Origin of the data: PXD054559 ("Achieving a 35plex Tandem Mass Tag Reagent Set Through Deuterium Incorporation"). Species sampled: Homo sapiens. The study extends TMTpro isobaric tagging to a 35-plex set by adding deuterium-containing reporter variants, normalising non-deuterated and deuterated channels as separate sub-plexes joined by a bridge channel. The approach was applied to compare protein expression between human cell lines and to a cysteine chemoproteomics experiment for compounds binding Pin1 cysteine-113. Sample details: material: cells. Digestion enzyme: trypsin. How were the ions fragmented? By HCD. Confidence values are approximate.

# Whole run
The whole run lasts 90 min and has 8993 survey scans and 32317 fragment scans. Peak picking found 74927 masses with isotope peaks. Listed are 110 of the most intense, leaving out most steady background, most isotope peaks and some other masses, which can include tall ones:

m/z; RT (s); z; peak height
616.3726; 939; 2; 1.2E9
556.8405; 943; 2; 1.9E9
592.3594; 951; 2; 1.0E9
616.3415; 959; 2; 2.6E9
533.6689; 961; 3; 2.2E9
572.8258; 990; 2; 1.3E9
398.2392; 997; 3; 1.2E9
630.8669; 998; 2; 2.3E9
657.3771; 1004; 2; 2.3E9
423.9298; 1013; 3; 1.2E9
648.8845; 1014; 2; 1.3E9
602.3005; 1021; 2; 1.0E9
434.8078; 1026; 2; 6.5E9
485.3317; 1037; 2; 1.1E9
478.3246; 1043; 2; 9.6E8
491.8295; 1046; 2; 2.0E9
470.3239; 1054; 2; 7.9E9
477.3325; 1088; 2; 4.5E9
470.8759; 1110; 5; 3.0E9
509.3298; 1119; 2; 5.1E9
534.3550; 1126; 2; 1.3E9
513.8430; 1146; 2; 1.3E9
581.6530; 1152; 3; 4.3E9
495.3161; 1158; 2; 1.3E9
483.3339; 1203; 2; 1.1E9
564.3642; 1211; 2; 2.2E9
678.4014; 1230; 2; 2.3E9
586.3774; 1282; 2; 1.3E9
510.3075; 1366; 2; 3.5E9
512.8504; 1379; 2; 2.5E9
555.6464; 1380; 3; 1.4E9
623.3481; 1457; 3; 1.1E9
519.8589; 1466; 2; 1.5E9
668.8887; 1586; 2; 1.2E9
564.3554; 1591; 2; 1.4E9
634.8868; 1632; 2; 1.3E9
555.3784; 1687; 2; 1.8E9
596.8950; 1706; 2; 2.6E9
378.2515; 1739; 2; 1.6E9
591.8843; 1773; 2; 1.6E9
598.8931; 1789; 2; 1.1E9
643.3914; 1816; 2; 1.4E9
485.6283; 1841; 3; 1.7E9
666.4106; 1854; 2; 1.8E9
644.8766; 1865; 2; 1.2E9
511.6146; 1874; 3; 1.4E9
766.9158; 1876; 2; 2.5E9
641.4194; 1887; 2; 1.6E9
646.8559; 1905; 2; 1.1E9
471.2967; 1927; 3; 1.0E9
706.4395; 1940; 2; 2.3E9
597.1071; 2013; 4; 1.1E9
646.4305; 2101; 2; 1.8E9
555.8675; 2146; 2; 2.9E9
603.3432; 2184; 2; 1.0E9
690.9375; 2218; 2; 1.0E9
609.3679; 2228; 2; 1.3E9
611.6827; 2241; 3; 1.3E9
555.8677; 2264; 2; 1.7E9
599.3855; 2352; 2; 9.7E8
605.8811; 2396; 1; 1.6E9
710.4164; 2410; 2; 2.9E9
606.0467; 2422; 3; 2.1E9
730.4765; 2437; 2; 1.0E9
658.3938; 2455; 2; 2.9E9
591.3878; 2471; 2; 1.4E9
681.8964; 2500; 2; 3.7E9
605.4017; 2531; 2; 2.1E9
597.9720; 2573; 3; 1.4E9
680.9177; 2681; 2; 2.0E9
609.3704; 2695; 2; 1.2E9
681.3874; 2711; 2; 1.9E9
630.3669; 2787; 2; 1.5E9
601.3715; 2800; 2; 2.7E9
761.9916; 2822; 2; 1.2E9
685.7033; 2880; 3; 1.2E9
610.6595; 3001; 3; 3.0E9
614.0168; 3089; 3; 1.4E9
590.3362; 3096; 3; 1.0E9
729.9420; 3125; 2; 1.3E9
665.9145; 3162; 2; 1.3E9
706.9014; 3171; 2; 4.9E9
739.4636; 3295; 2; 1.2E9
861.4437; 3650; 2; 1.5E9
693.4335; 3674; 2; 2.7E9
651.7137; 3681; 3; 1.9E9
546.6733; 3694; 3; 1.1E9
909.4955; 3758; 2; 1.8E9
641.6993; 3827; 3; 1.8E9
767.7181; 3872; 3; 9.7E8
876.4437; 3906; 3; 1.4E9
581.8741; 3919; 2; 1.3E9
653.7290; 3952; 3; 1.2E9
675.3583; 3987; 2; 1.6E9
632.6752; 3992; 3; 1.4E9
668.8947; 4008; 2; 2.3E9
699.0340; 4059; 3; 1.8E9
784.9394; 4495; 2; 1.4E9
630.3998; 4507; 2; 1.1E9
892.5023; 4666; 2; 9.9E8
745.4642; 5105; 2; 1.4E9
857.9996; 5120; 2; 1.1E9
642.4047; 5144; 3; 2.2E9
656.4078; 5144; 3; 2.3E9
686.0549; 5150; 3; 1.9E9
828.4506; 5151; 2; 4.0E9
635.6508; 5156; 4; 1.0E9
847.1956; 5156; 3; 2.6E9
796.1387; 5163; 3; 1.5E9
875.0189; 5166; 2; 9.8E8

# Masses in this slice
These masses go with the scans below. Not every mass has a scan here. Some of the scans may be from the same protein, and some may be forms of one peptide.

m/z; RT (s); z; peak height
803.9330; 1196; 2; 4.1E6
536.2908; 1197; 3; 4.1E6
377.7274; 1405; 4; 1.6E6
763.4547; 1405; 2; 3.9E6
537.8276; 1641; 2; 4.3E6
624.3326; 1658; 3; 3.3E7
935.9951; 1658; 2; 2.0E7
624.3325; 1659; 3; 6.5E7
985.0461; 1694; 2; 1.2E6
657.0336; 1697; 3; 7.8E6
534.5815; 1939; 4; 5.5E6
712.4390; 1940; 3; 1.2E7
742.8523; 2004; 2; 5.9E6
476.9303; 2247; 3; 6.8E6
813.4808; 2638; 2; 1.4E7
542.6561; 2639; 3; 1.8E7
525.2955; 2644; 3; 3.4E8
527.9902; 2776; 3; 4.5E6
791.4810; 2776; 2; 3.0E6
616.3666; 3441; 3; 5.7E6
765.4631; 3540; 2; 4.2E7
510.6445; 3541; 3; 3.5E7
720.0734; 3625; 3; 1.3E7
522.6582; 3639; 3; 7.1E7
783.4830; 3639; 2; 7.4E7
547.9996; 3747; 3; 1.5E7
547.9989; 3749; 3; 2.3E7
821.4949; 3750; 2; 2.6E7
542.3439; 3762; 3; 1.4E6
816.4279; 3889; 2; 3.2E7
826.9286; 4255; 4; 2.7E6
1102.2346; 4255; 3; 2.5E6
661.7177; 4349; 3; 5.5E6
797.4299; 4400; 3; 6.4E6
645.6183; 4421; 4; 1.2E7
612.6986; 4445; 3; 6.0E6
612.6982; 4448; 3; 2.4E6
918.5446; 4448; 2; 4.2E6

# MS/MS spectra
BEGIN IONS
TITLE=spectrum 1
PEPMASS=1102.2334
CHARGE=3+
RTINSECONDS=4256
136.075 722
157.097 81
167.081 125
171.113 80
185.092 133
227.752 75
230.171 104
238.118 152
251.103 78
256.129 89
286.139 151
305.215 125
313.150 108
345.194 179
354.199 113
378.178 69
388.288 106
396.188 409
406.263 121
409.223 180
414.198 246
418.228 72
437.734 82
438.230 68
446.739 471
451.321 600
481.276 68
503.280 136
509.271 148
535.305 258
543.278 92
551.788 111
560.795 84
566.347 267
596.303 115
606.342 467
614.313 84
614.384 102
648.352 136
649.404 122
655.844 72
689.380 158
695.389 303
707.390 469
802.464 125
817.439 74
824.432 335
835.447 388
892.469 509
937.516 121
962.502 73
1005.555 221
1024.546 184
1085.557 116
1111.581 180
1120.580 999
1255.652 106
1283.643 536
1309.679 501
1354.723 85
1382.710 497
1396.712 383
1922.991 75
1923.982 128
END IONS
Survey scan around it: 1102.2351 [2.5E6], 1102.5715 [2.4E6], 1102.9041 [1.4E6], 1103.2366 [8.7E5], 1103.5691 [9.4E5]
Suggested sequence: [TMTpro]-TEATQGLDYVPSAGTISPTSSLEEDK[TMTpro]
Reliability: 99%
Fragment assignments: b8 = 1120.580; imm. Y = 136.075; y1 = 451.321; b9 = 1283.643; b6 = 892.469; y9 = 1309.679; b10 = 1382.710; b4 = 707.390; b3 = 606.342; b5 = 835.447; y10 = 1396.712; y4 = 824.432; y3 = 695.389; y2 = 566.347; b2 = 535.305; internal QGLD = 414.198; b7 = 1005.555; y6 = 1024.546; y7 = 1111.581; b4-H2O = 689.380; internal PSA-H2O = 238.118; internal GLD = 286.139; internal PS = 185.092; y16 iso1 = 1923.982; intact tag = 305.215; internal PS-H2O = 167.081; y5 = 937.516; b1 = 406.263; internal PSAG = 313.150; a9 = 1255.652; internal PSA = 256.129; a10 = 1354.723; internal PS-CO = 157.097; internal GL = 171.113; y16 = 1922.991; b5-H2O = 817.439

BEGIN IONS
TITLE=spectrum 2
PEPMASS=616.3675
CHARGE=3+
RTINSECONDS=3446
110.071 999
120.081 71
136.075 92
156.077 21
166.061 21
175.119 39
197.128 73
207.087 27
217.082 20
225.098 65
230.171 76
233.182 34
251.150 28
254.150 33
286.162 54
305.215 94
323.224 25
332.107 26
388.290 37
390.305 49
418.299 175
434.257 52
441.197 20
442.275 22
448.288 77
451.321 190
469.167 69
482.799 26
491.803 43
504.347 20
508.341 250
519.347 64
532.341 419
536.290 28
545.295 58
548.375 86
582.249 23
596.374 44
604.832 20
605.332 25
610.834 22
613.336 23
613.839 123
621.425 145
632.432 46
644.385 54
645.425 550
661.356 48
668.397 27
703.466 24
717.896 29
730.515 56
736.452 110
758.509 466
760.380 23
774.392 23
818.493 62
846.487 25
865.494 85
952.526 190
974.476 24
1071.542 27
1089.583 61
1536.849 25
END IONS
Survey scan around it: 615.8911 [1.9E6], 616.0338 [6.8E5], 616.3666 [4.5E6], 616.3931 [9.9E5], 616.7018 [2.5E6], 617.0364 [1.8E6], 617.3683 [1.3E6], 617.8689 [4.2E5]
Suggested sequence: [TMTpro]-INILHSEDLGK[TMTpro]
Reliability: 99%
Fragment assignments: imm. H = 110.071; b3 = 645.425; b4 = 758.509; b2 = 532.341; y2 = 508.341; y1 = 451.321; y6 = 952.526; b1 = 418.299; y3 = 621.425; b8^2 = 613.839; y4 = 736.452; intact tag = 305.215; y5 = 865.494; b5^2 = 448.288; internal HSED = 469.167; internal HS = 225.098; y7 = 1089.583; y7^2 = 545.295; a4 = 730.515; a1 = 390.305; b6^2 = 491.803; internal LH = 251.150; y7-H2O^2 = 536.290; internal HS-H2O = 207.087; b6-H2O^2 = 482.799; internal SED = 332.107; b8-H2O^2 iso1 = 605.332; a2 = 504.347; b8-H2O^2 = 604.832; internal SE = 217.082

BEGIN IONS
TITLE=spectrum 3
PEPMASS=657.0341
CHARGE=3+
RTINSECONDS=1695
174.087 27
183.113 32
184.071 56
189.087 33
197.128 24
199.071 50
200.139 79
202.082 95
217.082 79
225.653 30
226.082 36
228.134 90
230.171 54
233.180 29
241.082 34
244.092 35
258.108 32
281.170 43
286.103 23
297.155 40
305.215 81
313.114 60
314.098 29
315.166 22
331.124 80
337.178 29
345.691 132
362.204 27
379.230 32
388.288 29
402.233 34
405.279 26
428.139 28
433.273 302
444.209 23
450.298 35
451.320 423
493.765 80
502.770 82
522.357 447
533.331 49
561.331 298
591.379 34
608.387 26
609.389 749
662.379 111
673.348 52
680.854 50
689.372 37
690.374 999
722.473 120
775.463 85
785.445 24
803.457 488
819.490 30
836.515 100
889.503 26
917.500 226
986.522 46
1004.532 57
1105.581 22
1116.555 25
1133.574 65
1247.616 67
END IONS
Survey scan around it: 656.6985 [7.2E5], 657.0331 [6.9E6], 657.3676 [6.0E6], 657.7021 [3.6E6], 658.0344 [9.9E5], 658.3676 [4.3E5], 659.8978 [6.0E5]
Suggested sequence: [TMTpro]-QQEINSENLSAK[TMTpro]
Reliability: 99%
Fragment assignments: b3 = 690.374; y3 = 609.389; b4 = 803.457; y2 = 522.357; y1 = 451.320; b1 = 433.273; b2 = 561.331; b5 = 917.500; y4 = 722.473; a3 = 662.379; y5 = 836.515; internal NS = 202.082; internal IN = 228.134; a4 = 775.463; intact tag = 305.215; internal NSE = 331.124; internal SE = 217.082; internal IN-CO = 200.139; b8 = 1247.616; b7 = 1133.574; internal NSE-H2O = 313.114; b6 = 1004.532; internal NS-H2O = 184.071; b3-NH3 = 673.348; internal SE-H2O = 199.071; a2 = 533.331; b6-H2O = 986.522; internal INS-H2O = 297.155; internal EN-H2O = 226.082; internal EN = 244.092; y3-H2O = 591.379; internal SE-CO = 189.087; internal QE = 258.108; y5-NH3 = 819.490; internal NS-CO = 174.087; a5 = 889.503; a1 = 405.279; b7-NH3 = 1116.555; b4-H2O = 785.445; internal EINS = 444.209; internal INS = 315.166; a7 = 1105.581

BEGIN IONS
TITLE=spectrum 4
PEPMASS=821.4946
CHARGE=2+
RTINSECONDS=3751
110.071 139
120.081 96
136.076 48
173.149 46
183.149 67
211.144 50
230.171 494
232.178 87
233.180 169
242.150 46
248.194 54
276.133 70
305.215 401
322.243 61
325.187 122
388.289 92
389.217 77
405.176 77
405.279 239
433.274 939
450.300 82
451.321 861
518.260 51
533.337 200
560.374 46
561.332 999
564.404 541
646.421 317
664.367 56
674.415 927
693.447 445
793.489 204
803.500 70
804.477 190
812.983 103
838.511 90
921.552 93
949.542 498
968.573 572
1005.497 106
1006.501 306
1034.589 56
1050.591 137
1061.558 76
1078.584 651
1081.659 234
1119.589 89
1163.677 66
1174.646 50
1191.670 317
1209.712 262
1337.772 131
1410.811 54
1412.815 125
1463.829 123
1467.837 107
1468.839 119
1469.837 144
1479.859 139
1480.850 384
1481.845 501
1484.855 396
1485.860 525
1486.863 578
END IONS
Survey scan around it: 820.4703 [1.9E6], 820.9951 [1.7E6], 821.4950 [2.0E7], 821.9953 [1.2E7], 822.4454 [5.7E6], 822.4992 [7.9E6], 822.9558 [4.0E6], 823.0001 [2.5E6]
Suggested sequence: [TMTpro]-QQLFQELK[TMTpro]
Reliability: 99%
Fragment assignments: b2 = 561.332; b1 = 433.274; b3 = 674.415; y1 = 451.321; b6 = 1078.584; y5 = 968.573; y2 = 564.404; b5 = 949.542; y3 = 693.447; intact tag = 305.215; b7 = 1191.670; a3 = 646.421; y7 = 1209.712; a1 = 405.279; y6 = 1081.659; a2 = 533.337; y4-NH3 = 804.477; a6 = 1050.591; precursor-NH3^2 = 812.983; imm. F = 120.081; a5 = 921.552; internal QLF = 389.217; internal FQE = 405.176; b6-NH3 = 1061.558; internal FQ = 276.133; y4-H2O = 803.500; a7 = 1163.677; internal LFQE = 518.260; b7-NH3 = 1174.646; internal QL = 242.150

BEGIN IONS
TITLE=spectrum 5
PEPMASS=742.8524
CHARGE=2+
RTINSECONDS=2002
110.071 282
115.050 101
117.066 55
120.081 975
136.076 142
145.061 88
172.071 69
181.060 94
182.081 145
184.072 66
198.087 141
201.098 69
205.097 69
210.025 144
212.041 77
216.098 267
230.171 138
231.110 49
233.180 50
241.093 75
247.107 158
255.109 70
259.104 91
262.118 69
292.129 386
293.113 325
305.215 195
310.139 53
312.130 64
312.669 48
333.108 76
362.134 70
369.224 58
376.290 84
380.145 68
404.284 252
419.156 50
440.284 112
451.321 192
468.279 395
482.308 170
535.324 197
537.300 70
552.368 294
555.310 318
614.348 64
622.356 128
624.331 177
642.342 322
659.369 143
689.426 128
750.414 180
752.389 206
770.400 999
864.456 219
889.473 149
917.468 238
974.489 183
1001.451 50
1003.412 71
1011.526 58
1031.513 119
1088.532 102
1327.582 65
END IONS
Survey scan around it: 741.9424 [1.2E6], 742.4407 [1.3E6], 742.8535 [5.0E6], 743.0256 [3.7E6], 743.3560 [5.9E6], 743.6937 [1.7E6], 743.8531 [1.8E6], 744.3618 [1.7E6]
Suggested sequence: [TMTpro]-YSSQFGGGSQY
Reliability: 99%
Fragment assignments: b4 = 770.400; imm. F = 120.081; b1 = 468.279; y2-H2O = 292.129; y2-NH3 = 293.113; b3 = 642.342; b2 = 555.310; internal SQ = 216.098; b5 = 917.468; b4-H2O = 752.389; intact tag = 305.215; b6 = 974.489; b3-H2O = 624.331; a5 = 889.473; y1 = 182.081; imm. Y = 136.076; internal SQ-H2O = 198.087; b7 = 1031.513; a1 = 440.284; b8 = 1088.532; internal GG = 115.050; internal GGGS = 259.104; internal GS = 145.061; b2-H2O = 537.300; internal FG = 205.097; internal FGG = 262.118; internal GGG = 172.071; y3-NH3 = 380.145; a3 = 614.348; internal GS-CO = 117.066; y2 = 310.139

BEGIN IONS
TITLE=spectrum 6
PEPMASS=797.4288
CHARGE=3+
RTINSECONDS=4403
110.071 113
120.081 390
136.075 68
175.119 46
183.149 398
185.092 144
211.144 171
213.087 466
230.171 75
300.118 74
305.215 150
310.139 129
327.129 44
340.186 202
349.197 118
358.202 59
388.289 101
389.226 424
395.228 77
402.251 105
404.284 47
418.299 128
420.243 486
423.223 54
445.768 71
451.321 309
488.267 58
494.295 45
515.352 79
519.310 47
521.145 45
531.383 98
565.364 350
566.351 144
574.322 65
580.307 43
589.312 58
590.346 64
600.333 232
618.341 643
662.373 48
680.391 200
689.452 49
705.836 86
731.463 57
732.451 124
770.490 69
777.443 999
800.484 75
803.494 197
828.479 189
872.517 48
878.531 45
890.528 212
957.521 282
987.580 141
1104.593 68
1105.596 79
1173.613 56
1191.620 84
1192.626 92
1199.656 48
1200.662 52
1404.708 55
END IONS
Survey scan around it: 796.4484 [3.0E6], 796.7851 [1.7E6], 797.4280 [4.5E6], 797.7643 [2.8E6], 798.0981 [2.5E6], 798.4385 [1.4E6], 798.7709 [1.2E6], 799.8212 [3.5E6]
Suggested sequence: [TMTpro]-DPTPIEFSPDPLPDNK[TMTpro]
Reliability: 99%
Fragment assignments: y4 = 777.443; b3 = 618.341; b1 = 420.243; internal PD = 213.087; y4^2 = 389.226; internal PI-CO = 183.149; imm. F = 120.081; y2 = 565.364; y1 = 451.321; b6 = 957.521; y8^2 = 600.333; y5 = 890.528; internal PIE = 340.186; y3 = 680.391; b5 = 828.479; internal PI = 211.144; intact tag = 305.215; internal SP = 185.092; y6 = 987.580; internal PDP = 310.139; b8 iso1 = 1192.626; b8 = 1191.620; b7 iso1 = 1105.596; a5 = 800.484; internal SPD = 300.118; y5^2 = 445.768; b7 = 1104.593; a3 = 590.346; b8-H2O = 1173.613; internal PDPL = 423.223; y8 iso1 = 1200.662; y5-H2O = 872.517; y8 = 1199.656; y6^2 = 494.295; internal PDN = 327.129

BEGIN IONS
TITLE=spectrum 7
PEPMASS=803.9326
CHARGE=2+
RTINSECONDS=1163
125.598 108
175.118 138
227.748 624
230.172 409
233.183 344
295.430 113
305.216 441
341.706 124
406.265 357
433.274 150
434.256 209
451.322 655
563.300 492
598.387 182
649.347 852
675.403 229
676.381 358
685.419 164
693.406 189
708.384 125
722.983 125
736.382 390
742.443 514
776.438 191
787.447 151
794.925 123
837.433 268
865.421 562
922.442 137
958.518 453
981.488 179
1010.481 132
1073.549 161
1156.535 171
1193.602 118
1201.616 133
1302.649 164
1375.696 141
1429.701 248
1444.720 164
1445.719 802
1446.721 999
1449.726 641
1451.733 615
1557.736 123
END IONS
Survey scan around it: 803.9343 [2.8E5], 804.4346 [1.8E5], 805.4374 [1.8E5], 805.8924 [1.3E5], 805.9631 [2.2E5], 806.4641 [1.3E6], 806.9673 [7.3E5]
Suggested sequence: [TMTpro]-TQDSEGSFK[TMTpro]
Reliability: 99%
Fragment assignments: b3 = 649.347; y1 = 451.322; b5 = 865.421; y4 = 742.443; y6 = 958.518; intact tag = 305.216; b4 = 736.382; b1 = 406.265; a5 = 837.433; y2 = 598.387; b8 = 1156.535; y3 = 685.419; y7 = 1073.549; b6 = 922.442; y8 = 1201.616; a4 = 708.384; precursor-H2O^2 = 794.925

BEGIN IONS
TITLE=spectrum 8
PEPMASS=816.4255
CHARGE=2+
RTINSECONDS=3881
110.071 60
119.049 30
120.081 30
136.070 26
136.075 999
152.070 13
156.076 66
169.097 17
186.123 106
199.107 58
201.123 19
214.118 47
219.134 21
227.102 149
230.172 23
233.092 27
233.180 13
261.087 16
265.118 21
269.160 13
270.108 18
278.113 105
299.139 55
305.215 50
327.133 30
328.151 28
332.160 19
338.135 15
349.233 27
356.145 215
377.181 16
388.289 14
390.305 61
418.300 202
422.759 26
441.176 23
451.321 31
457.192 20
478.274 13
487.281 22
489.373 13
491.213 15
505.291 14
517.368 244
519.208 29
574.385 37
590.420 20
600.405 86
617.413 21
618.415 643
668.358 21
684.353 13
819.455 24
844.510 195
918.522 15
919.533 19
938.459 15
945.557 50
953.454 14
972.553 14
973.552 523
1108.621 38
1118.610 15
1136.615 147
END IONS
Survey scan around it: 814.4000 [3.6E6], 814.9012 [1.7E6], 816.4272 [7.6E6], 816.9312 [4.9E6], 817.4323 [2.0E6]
Suggested sequence: [TMTpro]-IVTPEEYYNVT
Reliability: 99%
Fragment assignments: imm. Y = 136.075; b3 = 618.415; b6 = 973.552; b2 = 517.368; internal PEE = 356.145; b1 = 418.300; b5 = 844.510; internal PE = 227.102; b7 = 1136.615; internal NV-CO = 186.123; internal YN = 278.113; b3-H2O = 600.405; a1 = 390.305; internal TP = 199.107; internal YY-CO = 299.139; intact tag = 305.215; a6 = 945.557; internal NV = 214.118; a7 = 1108.621; internal YY = 327.133; internal PEEY = 519.208; internal TPE = 328.151; internal YYN = 441.176; y2 = 219.134; a3 = 590.420; internal TPEE = 457.192; y2-H2O = 201.123; internal YNV = 377.181; b7-H2O = 1118.610; internal PEE-H2O = 338.135; a2 = 489.373

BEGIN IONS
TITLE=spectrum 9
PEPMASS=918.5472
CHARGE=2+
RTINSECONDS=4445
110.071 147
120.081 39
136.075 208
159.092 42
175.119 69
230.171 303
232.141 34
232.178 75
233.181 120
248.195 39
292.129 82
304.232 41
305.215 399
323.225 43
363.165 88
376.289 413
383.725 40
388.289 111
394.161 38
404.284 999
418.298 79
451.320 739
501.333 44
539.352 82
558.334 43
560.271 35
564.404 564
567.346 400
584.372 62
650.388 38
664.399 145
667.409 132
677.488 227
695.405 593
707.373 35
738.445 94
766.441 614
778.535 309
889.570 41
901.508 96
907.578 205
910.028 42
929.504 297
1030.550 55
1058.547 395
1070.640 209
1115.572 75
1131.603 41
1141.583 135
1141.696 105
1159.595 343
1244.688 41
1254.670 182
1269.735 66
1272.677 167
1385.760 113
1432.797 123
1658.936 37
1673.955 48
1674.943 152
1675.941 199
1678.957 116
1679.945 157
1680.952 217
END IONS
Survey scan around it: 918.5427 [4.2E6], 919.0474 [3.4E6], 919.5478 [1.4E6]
Suggested sequence: [TMTpro]-VYQAYETILK[TMTpro]
Reliability: 99%
Fragment assignments: b1 = 404.284; y1 = 451.320; b4 = 766.441; b3 = 695.405; y2 = 564.404; a1 = 376.289; b2 = 567.346; intact tag = 305.215; b6 = 1058.547; b7 = 1159.595; y4 = 778.535; b5 = 929.504; y3 = 677.488; y6 = 1070.640; imm. Y = 136.075; y5 = 907.578; b8-H2O = 1254.670; b8 = 1272.677; b7-H2O = 1141.583; a3 = 667.409; y9 = 1432.797; b9 = 1385.760; a5 = 901.508; a4 = 738.445; internal YQA = 363.165; internal YQ = 292.129; a2 = 539.352; y8 = 1269.735; a6 = 1030.550; precursor-NH3^2 = 910.028; y5-H2O = 889.570; a8 = 1244.688; a7 = 1131.603; internal YET = 394.161

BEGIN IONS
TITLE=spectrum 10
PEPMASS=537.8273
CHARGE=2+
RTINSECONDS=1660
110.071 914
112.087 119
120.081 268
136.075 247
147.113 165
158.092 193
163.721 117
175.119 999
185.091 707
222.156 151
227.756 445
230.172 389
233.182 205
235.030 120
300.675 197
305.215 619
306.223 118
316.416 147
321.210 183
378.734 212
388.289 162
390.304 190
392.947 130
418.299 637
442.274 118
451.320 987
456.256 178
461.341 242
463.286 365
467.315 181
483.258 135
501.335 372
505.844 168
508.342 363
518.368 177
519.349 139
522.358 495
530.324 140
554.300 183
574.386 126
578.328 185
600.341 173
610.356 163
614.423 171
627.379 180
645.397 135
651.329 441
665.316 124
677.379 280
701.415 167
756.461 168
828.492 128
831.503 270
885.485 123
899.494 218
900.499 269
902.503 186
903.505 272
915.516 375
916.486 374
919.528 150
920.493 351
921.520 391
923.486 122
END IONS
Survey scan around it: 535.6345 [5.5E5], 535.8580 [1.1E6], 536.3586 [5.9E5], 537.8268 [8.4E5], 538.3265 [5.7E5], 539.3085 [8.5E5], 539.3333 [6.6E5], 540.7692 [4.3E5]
Suggested sequence: unidentified

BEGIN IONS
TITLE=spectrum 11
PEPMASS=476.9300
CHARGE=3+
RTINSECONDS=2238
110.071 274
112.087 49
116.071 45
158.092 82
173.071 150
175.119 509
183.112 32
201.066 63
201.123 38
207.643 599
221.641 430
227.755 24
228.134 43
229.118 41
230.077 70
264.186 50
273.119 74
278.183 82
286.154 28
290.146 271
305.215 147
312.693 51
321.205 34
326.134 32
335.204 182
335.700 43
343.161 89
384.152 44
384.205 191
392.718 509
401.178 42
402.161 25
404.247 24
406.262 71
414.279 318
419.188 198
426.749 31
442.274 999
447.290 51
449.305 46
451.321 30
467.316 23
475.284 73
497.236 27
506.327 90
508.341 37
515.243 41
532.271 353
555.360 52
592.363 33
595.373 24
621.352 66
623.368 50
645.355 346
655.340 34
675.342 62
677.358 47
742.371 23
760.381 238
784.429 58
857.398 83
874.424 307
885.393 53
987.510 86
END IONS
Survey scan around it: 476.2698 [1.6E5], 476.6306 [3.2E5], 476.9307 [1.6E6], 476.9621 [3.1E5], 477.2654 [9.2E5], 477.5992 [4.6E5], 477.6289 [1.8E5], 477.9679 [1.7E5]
Suggested sequence: [TMTpro]-HLNDLLEDR
Reliability: 99%
Fragment assignments: b1 = 442.274; b4^2 = 392.718; y1 = 175.119; b1^2 = 221.641; y4 = 532.271; y5 = 645.355; a1 = 414.279; y7 = 874.424; imm. H = 110.071; y2 = 290.146; y6 = 760.381; y3 = 419.188; b4-NH3^2 = 384.205; b3^2 = 335.204; intact tag = 305.215; internal LND = 343.161; y8 = 987.510; y7-NH3 = 857.398; y1-NH3 = 158.092; b2^2 = 278.183; y2-NH3 = 273.119; internal ND = 230.077; b4 = 784.429; b2 = 555.360; imm. R-NH3 = 112.087; internal LN = 228.134; y3-H2O = 401.178; y4-NH3 = 515.243; internal DL = 229.118; internal DL-CO = 201.123; y3-NH3 = 402.161; y6-H2O = 742.371

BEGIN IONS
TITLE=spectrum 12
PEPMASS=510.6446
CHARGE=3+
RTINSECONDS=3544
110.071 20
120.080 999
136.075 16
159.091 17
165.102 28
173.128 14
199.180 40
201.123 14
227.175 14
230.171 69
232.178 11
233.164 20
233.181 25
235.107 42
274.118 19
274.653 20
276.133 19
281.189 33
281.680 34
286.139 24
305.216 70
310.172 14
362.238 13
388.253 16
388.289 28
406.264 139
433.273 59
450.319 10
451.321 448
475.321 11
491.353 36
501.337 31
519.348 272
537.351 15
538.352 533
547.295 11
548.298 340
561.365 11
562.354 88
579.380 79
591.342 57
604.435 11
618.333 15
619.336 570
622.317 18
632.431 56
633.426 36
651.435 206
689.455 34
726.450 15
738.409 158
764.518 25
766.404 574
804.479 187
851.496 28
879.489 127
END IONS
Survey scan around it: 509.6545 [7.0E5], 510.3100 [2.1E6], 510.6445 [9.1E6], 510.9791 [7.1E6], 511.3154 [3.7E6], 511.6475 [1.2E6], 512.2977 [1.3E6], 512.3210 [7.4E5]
Suggested sequence: [TMTpro]-QDAFLLSK[TMTpro]
Reliability: 99%
Fragment assignments: imm. F = 120.080; b4 = 766.404; b3 = 619.336; y2 = 538.352; y1 = 451.321; b2 = 548.298; y3 = 651.435; a4 = 738.409; b5 = 879.489; intact tag = 305.216; b1 = 433.273; a3 = 591.342; internal LL-CO = 199.180; y3-H2O = 633.426; a5 = 851.496; y4 = 764.518; internal LS-CO = 173.128; internal LL = 227.175; internal LS = 201.123

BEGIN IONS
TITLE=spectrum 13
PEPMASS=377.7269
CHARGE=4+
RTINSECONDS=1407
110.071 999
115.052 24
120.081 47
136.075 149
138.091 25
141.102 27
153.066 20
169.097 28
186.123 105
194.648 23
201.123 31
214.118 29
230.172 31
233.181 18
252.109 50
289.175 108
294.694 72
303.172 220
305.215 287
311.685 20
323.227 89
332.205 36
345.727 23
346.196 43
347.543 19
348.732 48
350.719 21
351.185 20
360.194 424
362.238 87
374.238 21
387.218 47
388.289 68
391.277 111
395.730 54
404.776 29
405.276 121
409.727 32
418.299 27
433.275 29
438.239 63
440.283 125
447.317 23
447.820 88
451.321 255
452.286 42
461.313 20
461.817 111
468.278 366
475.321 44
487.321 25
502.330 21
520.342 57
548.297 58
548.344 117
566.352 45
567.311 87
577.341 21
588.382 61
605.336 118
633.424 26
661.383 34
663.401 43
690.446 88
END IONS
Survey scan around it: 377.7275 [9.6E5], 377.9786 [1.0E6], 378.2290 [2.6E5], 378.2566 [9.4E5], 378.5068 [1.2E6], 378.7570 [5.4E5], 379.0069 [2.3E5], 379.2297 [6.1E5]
Suggested sequence: [TMTpro]-YHNVGLS[Dehydrated]K[TMTpro]
Reliability: 90%
Fragment assignments: imm. H = 110.071; b3^2 = 360.194; b1 = 468.278; intact tag = 305.215; y1 = 451.321; b2^2 = 303.172; imm. Y = 136.075; a1 = 440.283; b2 = 605.336; internal NV-CO = 186.123; y4 = 690.446; b5^2 = 438.239; y2 = 520.342; internal HN = 252.109; y6^2 = 452.286; b4^2 = 409.727; internal NV = 214.118; y3 = 633.424; y4^2 = 345.727; a2 = 577.341; y2-H2O = 502.330; b3-H2O^2 = 351.185; y7^3 = 347.543

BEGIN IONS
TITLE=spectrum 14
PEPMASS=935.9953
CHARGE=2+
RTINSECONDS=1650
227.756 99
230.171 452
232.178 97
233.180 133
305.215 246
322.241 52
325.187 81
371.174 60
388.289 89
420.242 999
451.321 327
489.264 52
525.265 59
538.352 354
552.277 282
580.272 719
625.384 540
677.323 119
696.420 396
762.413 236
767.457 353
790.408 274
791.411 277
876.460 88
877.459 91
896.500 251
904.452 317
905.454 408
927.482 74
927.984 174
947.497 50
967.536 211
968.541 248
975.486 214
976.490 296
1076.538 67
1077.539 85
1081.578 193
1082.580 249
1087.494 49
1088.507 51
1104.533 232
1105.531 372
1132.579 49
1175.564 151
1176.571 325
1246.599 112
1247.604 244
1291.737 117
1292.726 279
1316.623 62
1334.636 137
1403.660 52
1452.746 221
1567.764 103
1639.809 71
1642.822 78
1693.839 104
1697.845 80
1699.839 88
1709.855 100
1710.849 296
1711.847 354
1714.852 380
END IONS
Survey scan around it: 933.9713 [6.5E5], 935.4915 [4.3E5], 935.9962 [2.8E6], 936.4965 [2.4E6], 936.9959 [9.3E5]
Suggested sequence: [TMTpro]-DC[Carbamidomethyl]PLNAEAASSK[TMTpro]
Reliability: 99%
Fragment assignments: b1 = 420.242; b2 = 580.272; y3 = 625.384; y4 = 696.420; y2 = 538.352; y5 = 767.457; y1 = 451.321; b5 = 904.452; a2 = 552.277; b4 iso1 = 791.411; b4 = 790.408; y6 = 896.500; y8 iso1 = 1082.580; y7 iso1 = 968.541; intact tag = 305.215; a4 = 762.413; b7 = 1104.533; b6 = 975.486; y7 = 967.536; y8 = 1081.578; b8 = 1175.564; b3 = 677.323; b9 = 1246.599; a5 iso1 = 877.459; a5 = 876.460; a7 iso1 = 1077.539; internal PLN = 325.187; precursor-NH3^2 = 927.482; a7 = 1076.538; b10-NH3 = 1316.623; internal C[Carbamidomethyl]PL = 371.174; internal PLNAE = 525.265; a6 = 947.497; b7-NH3 = 1087.494

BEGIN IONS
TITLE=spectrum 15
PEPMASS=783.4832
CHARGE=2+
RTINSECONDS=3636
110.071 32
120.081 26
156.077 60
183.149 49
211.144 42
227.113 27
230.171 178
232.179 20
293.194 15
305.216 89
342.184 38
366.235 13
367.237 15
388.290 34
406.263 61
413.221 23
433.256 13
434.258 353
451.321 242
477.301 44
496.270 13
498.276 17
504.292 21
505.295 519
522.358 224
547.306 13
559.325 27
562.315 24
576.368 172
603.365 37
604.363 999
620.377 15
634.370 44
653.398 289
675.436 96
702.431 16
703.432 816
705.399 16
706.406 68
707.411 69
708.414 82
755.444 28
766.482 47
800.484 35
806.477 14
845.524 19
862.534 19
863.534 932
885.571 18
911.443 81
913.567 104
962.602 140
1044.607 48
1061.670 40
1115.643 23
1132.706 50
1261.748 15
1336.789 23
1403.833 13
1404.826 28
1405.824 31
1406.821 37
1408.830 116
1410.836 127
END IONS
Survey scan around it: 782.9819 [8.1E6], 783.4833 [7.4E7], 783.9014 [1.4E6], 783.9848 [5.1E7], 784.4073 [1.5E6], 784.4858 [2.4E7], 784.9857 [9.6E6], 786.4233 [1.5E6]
Suggested sequence: [TMTpro]-EAVVPIMAK[TMTpro]
Reliability: 99%
Fragment assignments: b3 = 604.363; y5 = 863.534; b4 = 703.432; b2 = 505.295; b1 = 434.258; y3 = 653.398; y1 = 451.321; y2 = 522.358; a3 = 576.368; y6 = 962.602; b6 = 913.567; a4 = 675.436; intact tag = 305.216; a1 = 406.263; y8 = 1132.706; internal PI-CO = 183.149; b7 = 1044.607; y4 = 766.482; a2 = 477.301; internal PI = 211.144; y7 = 1061.670; internal PIM = 342.184; b5 = 800.484; internal PIMA = 413.221; b8 = 1115.643; a6 = 885.571; internal AVVP = 367.237

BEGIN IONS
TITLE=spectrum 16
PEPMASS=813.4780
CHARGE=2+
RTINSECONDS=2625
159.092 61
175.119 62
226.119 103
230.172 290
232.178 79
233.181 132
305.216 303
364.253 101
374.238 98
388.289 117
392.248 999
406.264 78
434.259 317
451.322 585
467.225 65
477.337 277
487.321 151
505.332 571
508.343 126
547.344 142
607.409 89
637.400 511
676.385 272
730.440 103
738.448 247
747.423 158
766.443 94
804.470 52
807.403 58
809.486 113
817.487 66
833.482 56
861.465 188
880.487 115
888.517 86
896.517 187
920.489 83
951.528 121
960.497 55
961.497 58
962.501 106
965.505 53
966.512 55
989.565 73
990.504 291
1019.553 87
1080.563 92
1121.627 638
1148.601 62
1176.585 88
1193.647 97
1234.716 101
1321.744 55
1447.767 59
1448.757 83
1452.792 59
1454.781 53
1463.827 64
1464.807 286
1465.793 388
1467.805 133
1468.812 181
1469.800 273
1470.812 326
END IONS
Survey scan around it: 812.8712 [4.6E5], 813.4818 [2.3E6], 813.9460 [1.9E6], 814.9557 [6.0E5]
Suggested sequence: [TMTpro]-SIPQSATWK[TMTpro]
Reliability: 99%
Fragment assignments: b1 = 392.248; y7 = 1121.627; y1 = 451.322; b2 = 505.332; y2 = 637.400; intact tag = 305.216; a2 = 477.337; y3 = 738.448; y5 = 896.517; b2-H2O = 487.321; y4 = 809.486; internal PQ = 226.119; b4 = 730.440; y8 = 1234.716; a1 = 364.253; b6 = 888.517; b7 = 989.565; imm. W = 159.092; precursor-H2O^2 = 804.470

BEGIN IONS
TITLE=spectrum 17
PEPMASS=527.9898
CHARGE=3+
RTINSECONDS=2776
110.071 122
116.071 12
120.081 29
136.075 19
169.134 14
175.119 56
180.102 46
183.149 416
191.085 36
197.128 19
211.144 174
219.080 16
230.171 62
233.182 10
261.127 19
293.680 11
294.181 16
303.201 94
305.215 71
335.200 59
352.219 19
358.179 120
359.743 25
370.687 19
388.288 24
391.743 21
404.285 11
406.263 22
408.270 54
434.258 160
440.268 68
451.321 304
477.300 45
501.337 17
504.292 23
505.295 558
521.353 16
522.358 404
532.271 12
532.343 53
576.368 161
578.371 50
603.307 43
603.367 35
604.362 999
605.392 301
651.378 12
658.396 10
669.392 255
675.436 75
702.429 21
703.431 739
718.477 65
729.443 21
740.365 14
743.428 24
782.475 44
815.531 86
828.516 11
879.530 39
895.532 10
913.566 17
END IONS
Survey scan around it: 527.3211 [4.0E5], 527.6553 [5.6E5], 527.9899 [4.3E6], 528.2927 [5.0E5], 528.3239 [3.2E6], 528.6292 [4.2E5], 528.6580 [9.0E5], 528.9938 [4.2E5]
Compared with scan 15, this peptide measures about 16.00 Da heavier. Shared peaks include that scan's b1, b2, b3, b4, b6, y1 and y2. Moved by the same mass: scan 15's y3 to 669.392, y4 to 782.475, y5 to 879.530.
Suggested sequence: [TMTpro]-EAVVPIM[Oxidation]AK[TMTpro]
Reliability: 99%
Fragment assignments: b3 = 604.362; b4 = 703.431; b2 = 505.295; internal PI-CO = 183.149; y2 = 522.358; y1 = 451.321; y3-CH4SO = 605.392; y3 = 669.392; internal PI = 211.144; a3 = 576.368; b1 = 434.258; internal PIM[Oxidation] = 358.179; y3-CH4SO^2 = 303.201; y5-CH4SO = 815.531; a4 = 675.436; intact tag = 305.215; y5^2 = 440.268; y4-CH4SO = 718.477; y3^2 = 335.200; y5-CH4SO^2 = 408.270; a2 = 477.300; y4 = 782.475; y5 = 879.530; internal M[Oxidation]A-CO = 191.085; y4-CH4SO^2 = 359.743; a1 = 406.263; y4^2 = 391.743; internal VP = 197.128; internal IM[Oxidation] = 261.127; b6 = 913.566; internal M[Oxidation]A = 219.080; internal VP-CO = 169.134; y3-H2O = 651.378

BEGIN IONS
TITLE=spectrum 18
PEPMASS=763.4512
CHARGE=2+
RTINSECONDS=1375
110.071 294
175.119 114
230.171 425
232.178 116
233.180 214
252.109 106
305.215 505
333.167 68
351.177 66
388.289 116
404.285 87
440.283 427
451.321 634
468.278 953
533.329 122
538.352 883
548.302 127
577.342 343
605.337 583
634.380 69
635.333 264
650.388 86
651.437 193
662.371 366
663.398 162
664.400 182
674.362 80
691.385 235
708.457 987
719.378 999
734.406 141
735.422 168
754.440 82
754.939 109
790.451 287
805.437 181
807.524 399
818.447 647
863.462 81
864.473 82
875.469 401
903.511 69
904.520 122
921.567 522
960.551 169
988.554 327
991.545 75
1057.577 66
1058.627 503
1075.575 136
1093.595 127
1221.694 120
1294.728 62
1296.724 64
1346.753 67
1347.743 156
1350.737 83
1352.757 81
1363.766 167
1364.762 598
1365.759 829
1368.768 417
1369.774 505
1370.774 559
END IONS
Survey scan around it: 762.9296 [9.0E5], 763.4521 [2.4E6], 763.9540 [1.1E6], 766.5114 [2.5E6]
Relative to scan 13, this peptide measures about 18.01 Da heavier. Shared peaks include that scan's b1, b2 and y1. Shifted by that mass: scan 13's y2 to 538.352, y3 to 651.437, y4 to 708.457.
Suggested sequence: [TMTpro]-YHNVGLSK[TMTpro]
Reliability: 99%
Fragment assignments: b3 = 719.378; y4 = 708.457; b1 = 468.278; y2 = 538.352; b4 = 818.447; y1 = 451.321; b2 = 605.337; y6 = 921.567; intact tag = 305.215; y7 = 1058.627; a1 = 440.283; b5 = 875.469; y5 = 807.524; a2 = 577.342; b6 = 988.554; imm. H = 110.071; a4 = 790.451; a3 = 691.385; y3 = 651.437; precursor-NH3^2 = 754.939; internal HN = 252.109; precursor-H2O^2 = 754.440; b7-H2O = 1057.577; internal HNV = 351.177

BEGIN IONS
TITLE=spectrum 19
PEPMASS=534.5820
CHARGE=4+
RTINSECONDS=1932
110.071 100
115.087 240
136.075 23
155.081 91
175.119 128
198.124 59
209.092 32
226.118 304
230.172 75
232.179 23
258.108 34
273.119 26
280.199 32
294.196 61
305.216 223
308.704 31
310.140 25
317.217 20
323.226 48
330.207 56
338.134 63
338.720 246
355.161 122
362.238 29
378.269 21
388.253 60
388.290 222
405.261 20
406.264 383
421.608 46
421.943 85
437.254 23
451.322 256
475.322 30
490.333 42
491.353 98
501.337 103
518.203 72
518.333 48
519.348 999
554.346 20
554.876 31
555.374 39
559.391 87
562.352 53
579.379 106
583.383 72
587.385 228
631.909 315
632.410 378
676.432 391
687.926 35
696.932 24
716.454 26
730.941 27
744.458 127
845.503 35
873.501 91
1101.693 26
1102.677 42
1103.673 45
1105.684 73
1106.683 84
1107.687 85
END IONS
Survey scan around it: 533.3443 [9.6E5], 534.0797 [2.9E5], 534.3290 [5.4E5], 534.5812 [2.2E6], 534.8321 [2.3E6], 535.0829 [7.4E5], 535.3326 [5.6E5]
Suggested sequence: [TMTpro]-TLPQEPGK[TMTpro]PQK[TMTpro]
Reliability: 99%
Fragment assignments: b2 = 519.348; y3 = 676.432; b1 = 406.264; y6^2 iso1 = 632.410; y6^2 = 631.909; internal PQ = 226.118; y1 = 451.322; y3^2 = 338.720; internal PGK[TMTpro] = 587.385; intact tag = 305.216; b4 = 744.458; internal PQE = 355.161; y2 = 579.379; b2-H2O = 501.337; a2 = 491.353; internal PG = 155.081; b5 = 873.501; y5^2 = 583.383; internal PQ-CO = 198.124; y3-NH3^2 = 330.207; y2-NH3 = 562.352; y6^3 = 421.608; internal GK[TMTpro] = 490.333; y4^2 iso1 = 555.374; a5 = 845.503; internal QE = 258.108; y4^2 = 554.876; a1 = 378.269

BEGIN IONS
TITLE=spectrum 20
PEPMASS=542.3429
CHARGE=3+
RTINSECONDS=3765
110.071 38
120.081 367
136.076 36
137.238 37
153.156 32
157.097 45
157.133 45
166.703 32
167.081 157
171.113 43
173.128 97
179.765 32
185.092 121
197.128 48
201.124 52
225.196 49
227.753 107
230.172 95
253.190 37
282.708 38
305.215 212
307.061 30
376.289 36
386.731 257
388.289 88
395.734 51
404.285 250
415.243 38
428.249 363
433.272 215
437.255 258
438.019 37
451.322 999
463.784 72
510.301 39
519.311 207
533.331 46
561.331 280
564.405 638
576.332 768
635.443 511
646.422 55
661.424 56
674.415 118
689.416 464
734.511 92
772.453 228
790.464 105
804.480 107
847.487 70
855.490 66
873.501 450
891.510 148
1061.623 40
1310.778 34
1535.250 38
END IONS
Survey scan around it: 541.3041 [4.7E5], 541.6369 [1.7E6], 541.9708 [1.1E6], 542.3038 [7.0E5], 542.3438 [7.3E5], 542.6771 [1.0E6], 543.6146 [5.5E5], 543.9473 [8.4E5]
Suggested sequence: [TMTpro]-VN[Deamidated]GLTTVALK[TMTpro]
Reliability: 99%
Fragment assignments: y1 = 451.322; b3 = 576.332; y2 = 564.405; y3 = 635.443; b4 = 689.416; b6-H2O = 873.501; b1 = 404.285; b5-H2O = 772.453; intact tag = 305.215; b2 = 519.311; b6 = 891.510; b5 = 790.464; internal TV-CO = 173.128; y4 = 734.511; a4 = 661.424; internal TV = 201.124; internal GL = 171.113; b8 = 1061.623; y2^2 = 282.708; a1 = 376.289

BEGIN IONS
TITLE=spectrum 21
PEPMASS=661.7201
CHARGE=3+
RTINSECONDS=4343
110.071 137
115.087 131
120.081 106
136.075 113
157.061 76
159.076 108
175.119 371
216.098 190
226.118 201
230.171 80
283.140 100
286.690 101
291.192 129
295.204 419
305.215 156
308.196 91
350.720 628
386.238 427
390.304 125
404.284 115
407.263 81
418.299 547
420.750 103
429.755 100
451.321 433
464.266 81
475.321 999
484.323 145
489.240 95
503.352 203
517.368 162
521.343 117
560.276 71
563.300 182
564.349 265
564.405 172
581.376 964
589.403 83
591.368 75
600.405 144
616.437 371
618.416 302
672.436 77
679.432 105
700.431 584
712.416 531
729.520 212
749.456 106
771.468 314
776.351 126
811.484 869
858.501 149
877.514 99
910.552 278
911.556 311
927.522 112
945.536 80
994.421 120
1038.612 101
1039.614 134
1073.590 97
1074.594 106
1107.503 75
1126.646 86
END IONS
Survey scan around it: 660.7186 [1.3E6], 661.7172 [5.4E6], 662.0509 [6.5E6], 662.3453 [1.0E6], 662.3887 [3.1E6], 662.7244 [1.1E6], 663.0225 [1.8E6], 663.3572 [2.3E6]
Suggested sequence: [TMTpro]-LGPQASSQVVMPPLVR
Reliability: 99%
Fragment assignments: b2 = 475.321; y5 = 581.376; y7 = 811.484; b4 = 700.431; b1 = 418.299; y6 = 712.416; y1 = 175.119; b5 = 771.468; y8 iso1 = 911.556; y8 = 910.552; y5-NH3 = 564.349; internal PQ = 226.118; internal SQ = 216.098; intact tag = 305.215; b6 = 858.501; y4 = 484.323; y5^2 = 291.192; a1 = 390.304; b7-H2O = 927.522; internal AS = 159.076; b8 iso1 = 1074.594; y9 = 1038.612; internal GPQ = 283.140; b8 = 1073.590; internal PPL = 308.196; internal PPLV = 407.263; b7 = 945.536; a4 = 672.436

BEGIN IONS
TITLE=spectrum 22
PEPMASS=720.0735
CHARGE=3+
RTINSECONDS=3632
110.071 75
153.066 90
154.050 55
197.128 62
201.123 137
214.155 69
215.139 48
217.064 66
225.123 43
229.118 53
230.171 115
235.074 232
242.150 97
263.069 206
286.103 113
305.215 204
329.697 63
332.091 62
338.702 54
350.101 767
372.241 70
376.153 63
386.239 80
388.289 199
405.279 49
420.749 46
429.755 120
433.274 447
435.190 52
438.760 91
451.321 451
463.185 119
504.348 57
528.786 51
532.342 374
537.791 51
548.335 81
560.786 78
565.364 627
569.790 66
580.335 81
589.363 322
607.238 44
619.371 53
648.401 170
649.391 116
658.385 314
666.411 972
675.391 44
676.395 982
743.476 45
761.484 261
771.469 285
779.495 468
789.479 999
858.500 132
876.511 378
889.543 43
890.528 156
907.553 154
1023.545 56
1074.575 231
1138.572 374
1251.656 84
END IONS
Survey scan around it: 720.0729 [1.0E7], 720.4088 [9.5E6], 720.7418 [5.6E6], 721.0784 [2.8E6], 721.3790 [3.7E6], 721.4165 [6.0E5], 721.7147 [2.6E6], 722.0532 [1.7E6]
Suggested sequence: [TMTpro]-QVGSISM[Oxidation]DLQLTNK[TMTpro]
Reliability: 99%
Fragment assignments: b5 = 789.479; b4 = 676.395; y3 = 666.411; internal SM[Oxidation]D = 350.101; y2 = 565.364; y4 = 779.495; y1 = 451.321; b1 = 433.274; b6 = 876.511; b2 = 532.342; b8 = 1138.572; b3 = 589.363; b4-H2O = 658.385; b5-H2O = 771.469; y4-H2O = 761.484; internal SM[Oxidation] = 235.074; b8-CH4SO = 1074.575; internal M[Oxidation]D = 263.069; intact tag = 305.215; y3-H2O = 648.401; y5-NH3 = 890.528; y5 = 907.553; internal SI = 201.123; b6-H2O = 858.500; internal ISM[Oxidation]D = 463.185; y3-NH3 = 649.391; internal LQ = 242.150; b9 = 1251.656; y2-NH3 = 548.335; internal LQ-CO = 214.155; internal SM[Oxidation]-H2O = 217.064; internal M[Oxidation]DL = 376.153; internal LT-H2O = 197.128; internal SM[Oxidation]D-H2O = 332.091; a2 = 504.348; b7 = 1023.545; internal DL = 229.118; internal SISM[Oxidation] = 435.190; a1 = 405.279; internal LT = 215.139; y5-H2O = 889.543

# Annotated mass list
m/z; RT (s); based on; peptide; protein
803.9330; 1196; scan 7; [TMTpro]-TQDSEGSFK[TMTpro]; KIF4A (or a close relative)
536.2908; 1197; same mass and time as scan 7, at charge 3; [TMTpro]-TQDSEGSFK[TMTpro]; KIF4A (or a close relative)
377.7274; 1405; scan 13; [TMTpro]-YHNVGLS[Dehydrated]K[TMTpro]; HNRNPD
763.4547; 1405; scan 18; [TMTpro]-YHNVGLSK[TMTpro]; HNRNPD
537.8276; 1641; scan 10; unknown; -
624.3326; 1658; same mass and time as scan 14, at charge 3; [TMTpro]-DC[Carbamidomethyl]PLNAEAASSK[TMTpro]; AP1B1
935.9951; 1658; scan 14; [TMTpro]-DC[Carbamidomethyl]PLNAEAASSK[TMTpro]; AP1B1
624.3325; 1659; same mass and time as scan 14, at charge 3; [TMTpro]-DC[Carbamidomethyl]PLNAEAASSK[TMTpro]; AP1B1
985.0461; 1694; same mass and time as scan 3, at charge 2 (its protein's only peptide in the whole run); [TMTpro]-QQEINSENLSAK[TMTpro]; NAA16 (rests on one peptide)
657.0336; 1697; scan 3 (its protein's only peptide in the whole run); [TMTpro]-QQEINSENLSAK[TMTpro]; NAA16 (rests on one peptide)
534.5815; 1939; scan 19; [TMTpro]-TLPQEPGK[TMTpro]PQK[TMTpro]; MAP1A
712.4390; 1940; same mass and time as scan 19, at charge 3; [TMTpro]-TLPQEPGK[TMTpro]PQK[TMTpro]; MAP1A
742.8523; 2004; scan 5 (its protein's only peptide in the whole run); [TMTpro]-YSSQFGGGSQY; EIF3D (rests on one peptide)
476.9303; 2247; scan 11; [TMTpro]-HLNDLLEDR; KIF4A (or a close relative)
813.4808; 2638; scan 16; [TMTpro]-SIPQSATWK[TMTpro]; GATAD2A
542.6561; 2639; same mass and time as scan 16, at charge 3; [TMTpro]-SIPQSATWK[TMTpro]; GATAD2A
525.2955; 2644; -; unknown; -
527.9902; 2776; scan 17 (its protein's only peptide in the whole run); [TMTpro]-EAVVPIM[Oxidation]AK[TMTpro]; PPT2 (rests on one peptide)
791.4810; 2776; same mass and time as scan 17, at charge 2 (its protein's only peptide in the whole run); [TMTpro]-EAVVPIM[Oxidation]AK[TMTpro]; PPT2 (rests on one peptide)
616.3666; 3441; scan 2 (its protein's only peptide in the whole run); [TMTpro]-INILHSEDLGK[TMTpro]; UBA2 (rests on one peptide)
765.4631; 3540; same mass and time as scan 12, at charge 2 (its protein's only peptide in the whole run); [TMTpro]-QDAFLLSK[TMTpro]; THOP1 (rests on one peptide)
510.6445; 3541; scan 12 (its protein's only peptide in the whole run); [TMTpro]-QDAFLLSK[TMTpro]; THOP1 (rests on one peptide)
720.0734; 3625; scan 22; [TMTpro]-QVGSISM[Oxidation]DLQLTNK[TMTpro]; AP1B1
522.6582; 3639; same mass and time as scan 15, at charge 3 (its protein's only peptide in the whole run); [TMTpro]-EAVVPIMAK[TMTpro]; PPT2 (rests on one peptide)
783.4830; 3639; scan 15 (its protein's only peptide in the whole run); [TMTpro]-EAVVPIMAK[TMTpro]; PPT2 (rests on one peptide)
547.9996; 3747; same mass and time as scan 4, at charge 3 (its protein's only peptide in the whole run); [TMTpro]-QQLFQELK[TMTpro]; RIC8A (rests on one peptide)
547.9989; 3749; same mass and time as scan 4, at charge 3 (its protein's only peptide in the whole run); [TMTpro]-QQLFQELK[TMTpro]; RIC8A (rests on one peptide)
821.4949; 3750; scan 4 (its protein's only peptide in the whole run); [TMTpro]-QQLFQELK[TMTpro]; RIC8A (rests on one peptide)
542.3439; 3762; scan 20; [TMTpro]-VN[Deamidated]GLTTVALK[TMTpro]; GATAD2A
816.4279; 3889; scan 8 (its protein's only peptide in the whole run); [TMTpro]-IVTPEEYYNVT; CREG1 (rests on one peptide)
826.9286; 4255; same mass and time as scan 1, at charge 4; [TMTpro]-TEATQGLDYVPSAGTISPTSSLEEDK[TMTpro]; MAP1A
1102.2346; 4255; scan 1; [TMTpro]-TEATQGLDYVPSAGTISPTSSLEEDK[TMTpro]; MAP1A
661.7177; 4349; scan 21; [TMTpro]-LGPQASSQVVMPPLVR; GATAD2A
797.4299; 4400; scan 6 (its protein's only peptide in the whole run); [TMTpro]-DPTPIEFSPDPLPDNK[TMTpro]; POMGNT1 (rests on one peptide)
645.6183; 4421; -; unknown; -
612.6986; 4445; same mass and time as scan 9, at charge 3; [TMTpro]-VYQAYETILK[TMTpro]; AP1B1
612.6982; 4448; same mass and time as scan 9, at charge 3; [TMTpro]-VYQAYETILK[TMTpro]; AP1B1
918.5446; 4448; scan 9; [TMTpro]-VYQAYETILK[TMTpro]; AP1B1

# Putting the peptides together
- Scans 1 and 19: 2 peptides of Microtubule-associated protein 1A (MAP1A, P78559). These scans cover residues 880-905 and 1124-1134 of its 2803 residues.
- Scans 7 and 11: 2 peptides of Chromosome-associated kinesin KIF4A (KIF4A, O95239). These scans cover residues 763-771 and 1133-1141 of its 1232 residues. Each could also come from a close relative.
- Scans 9, 14 and 22: 3 peptides of AP-1 complex subunit beta-1 (AP1B1, Q10567). These scans cover residues 741-754, 865-876 and 939-948 of its 949 residues.
- Scans 16, 20 and 21: 3 peptides of Transcriptional repressor p66-alpha (GATAD2A, Q86YP4). These scans cover residues 117-126, 234-249 and 625-633 of its 633 residues.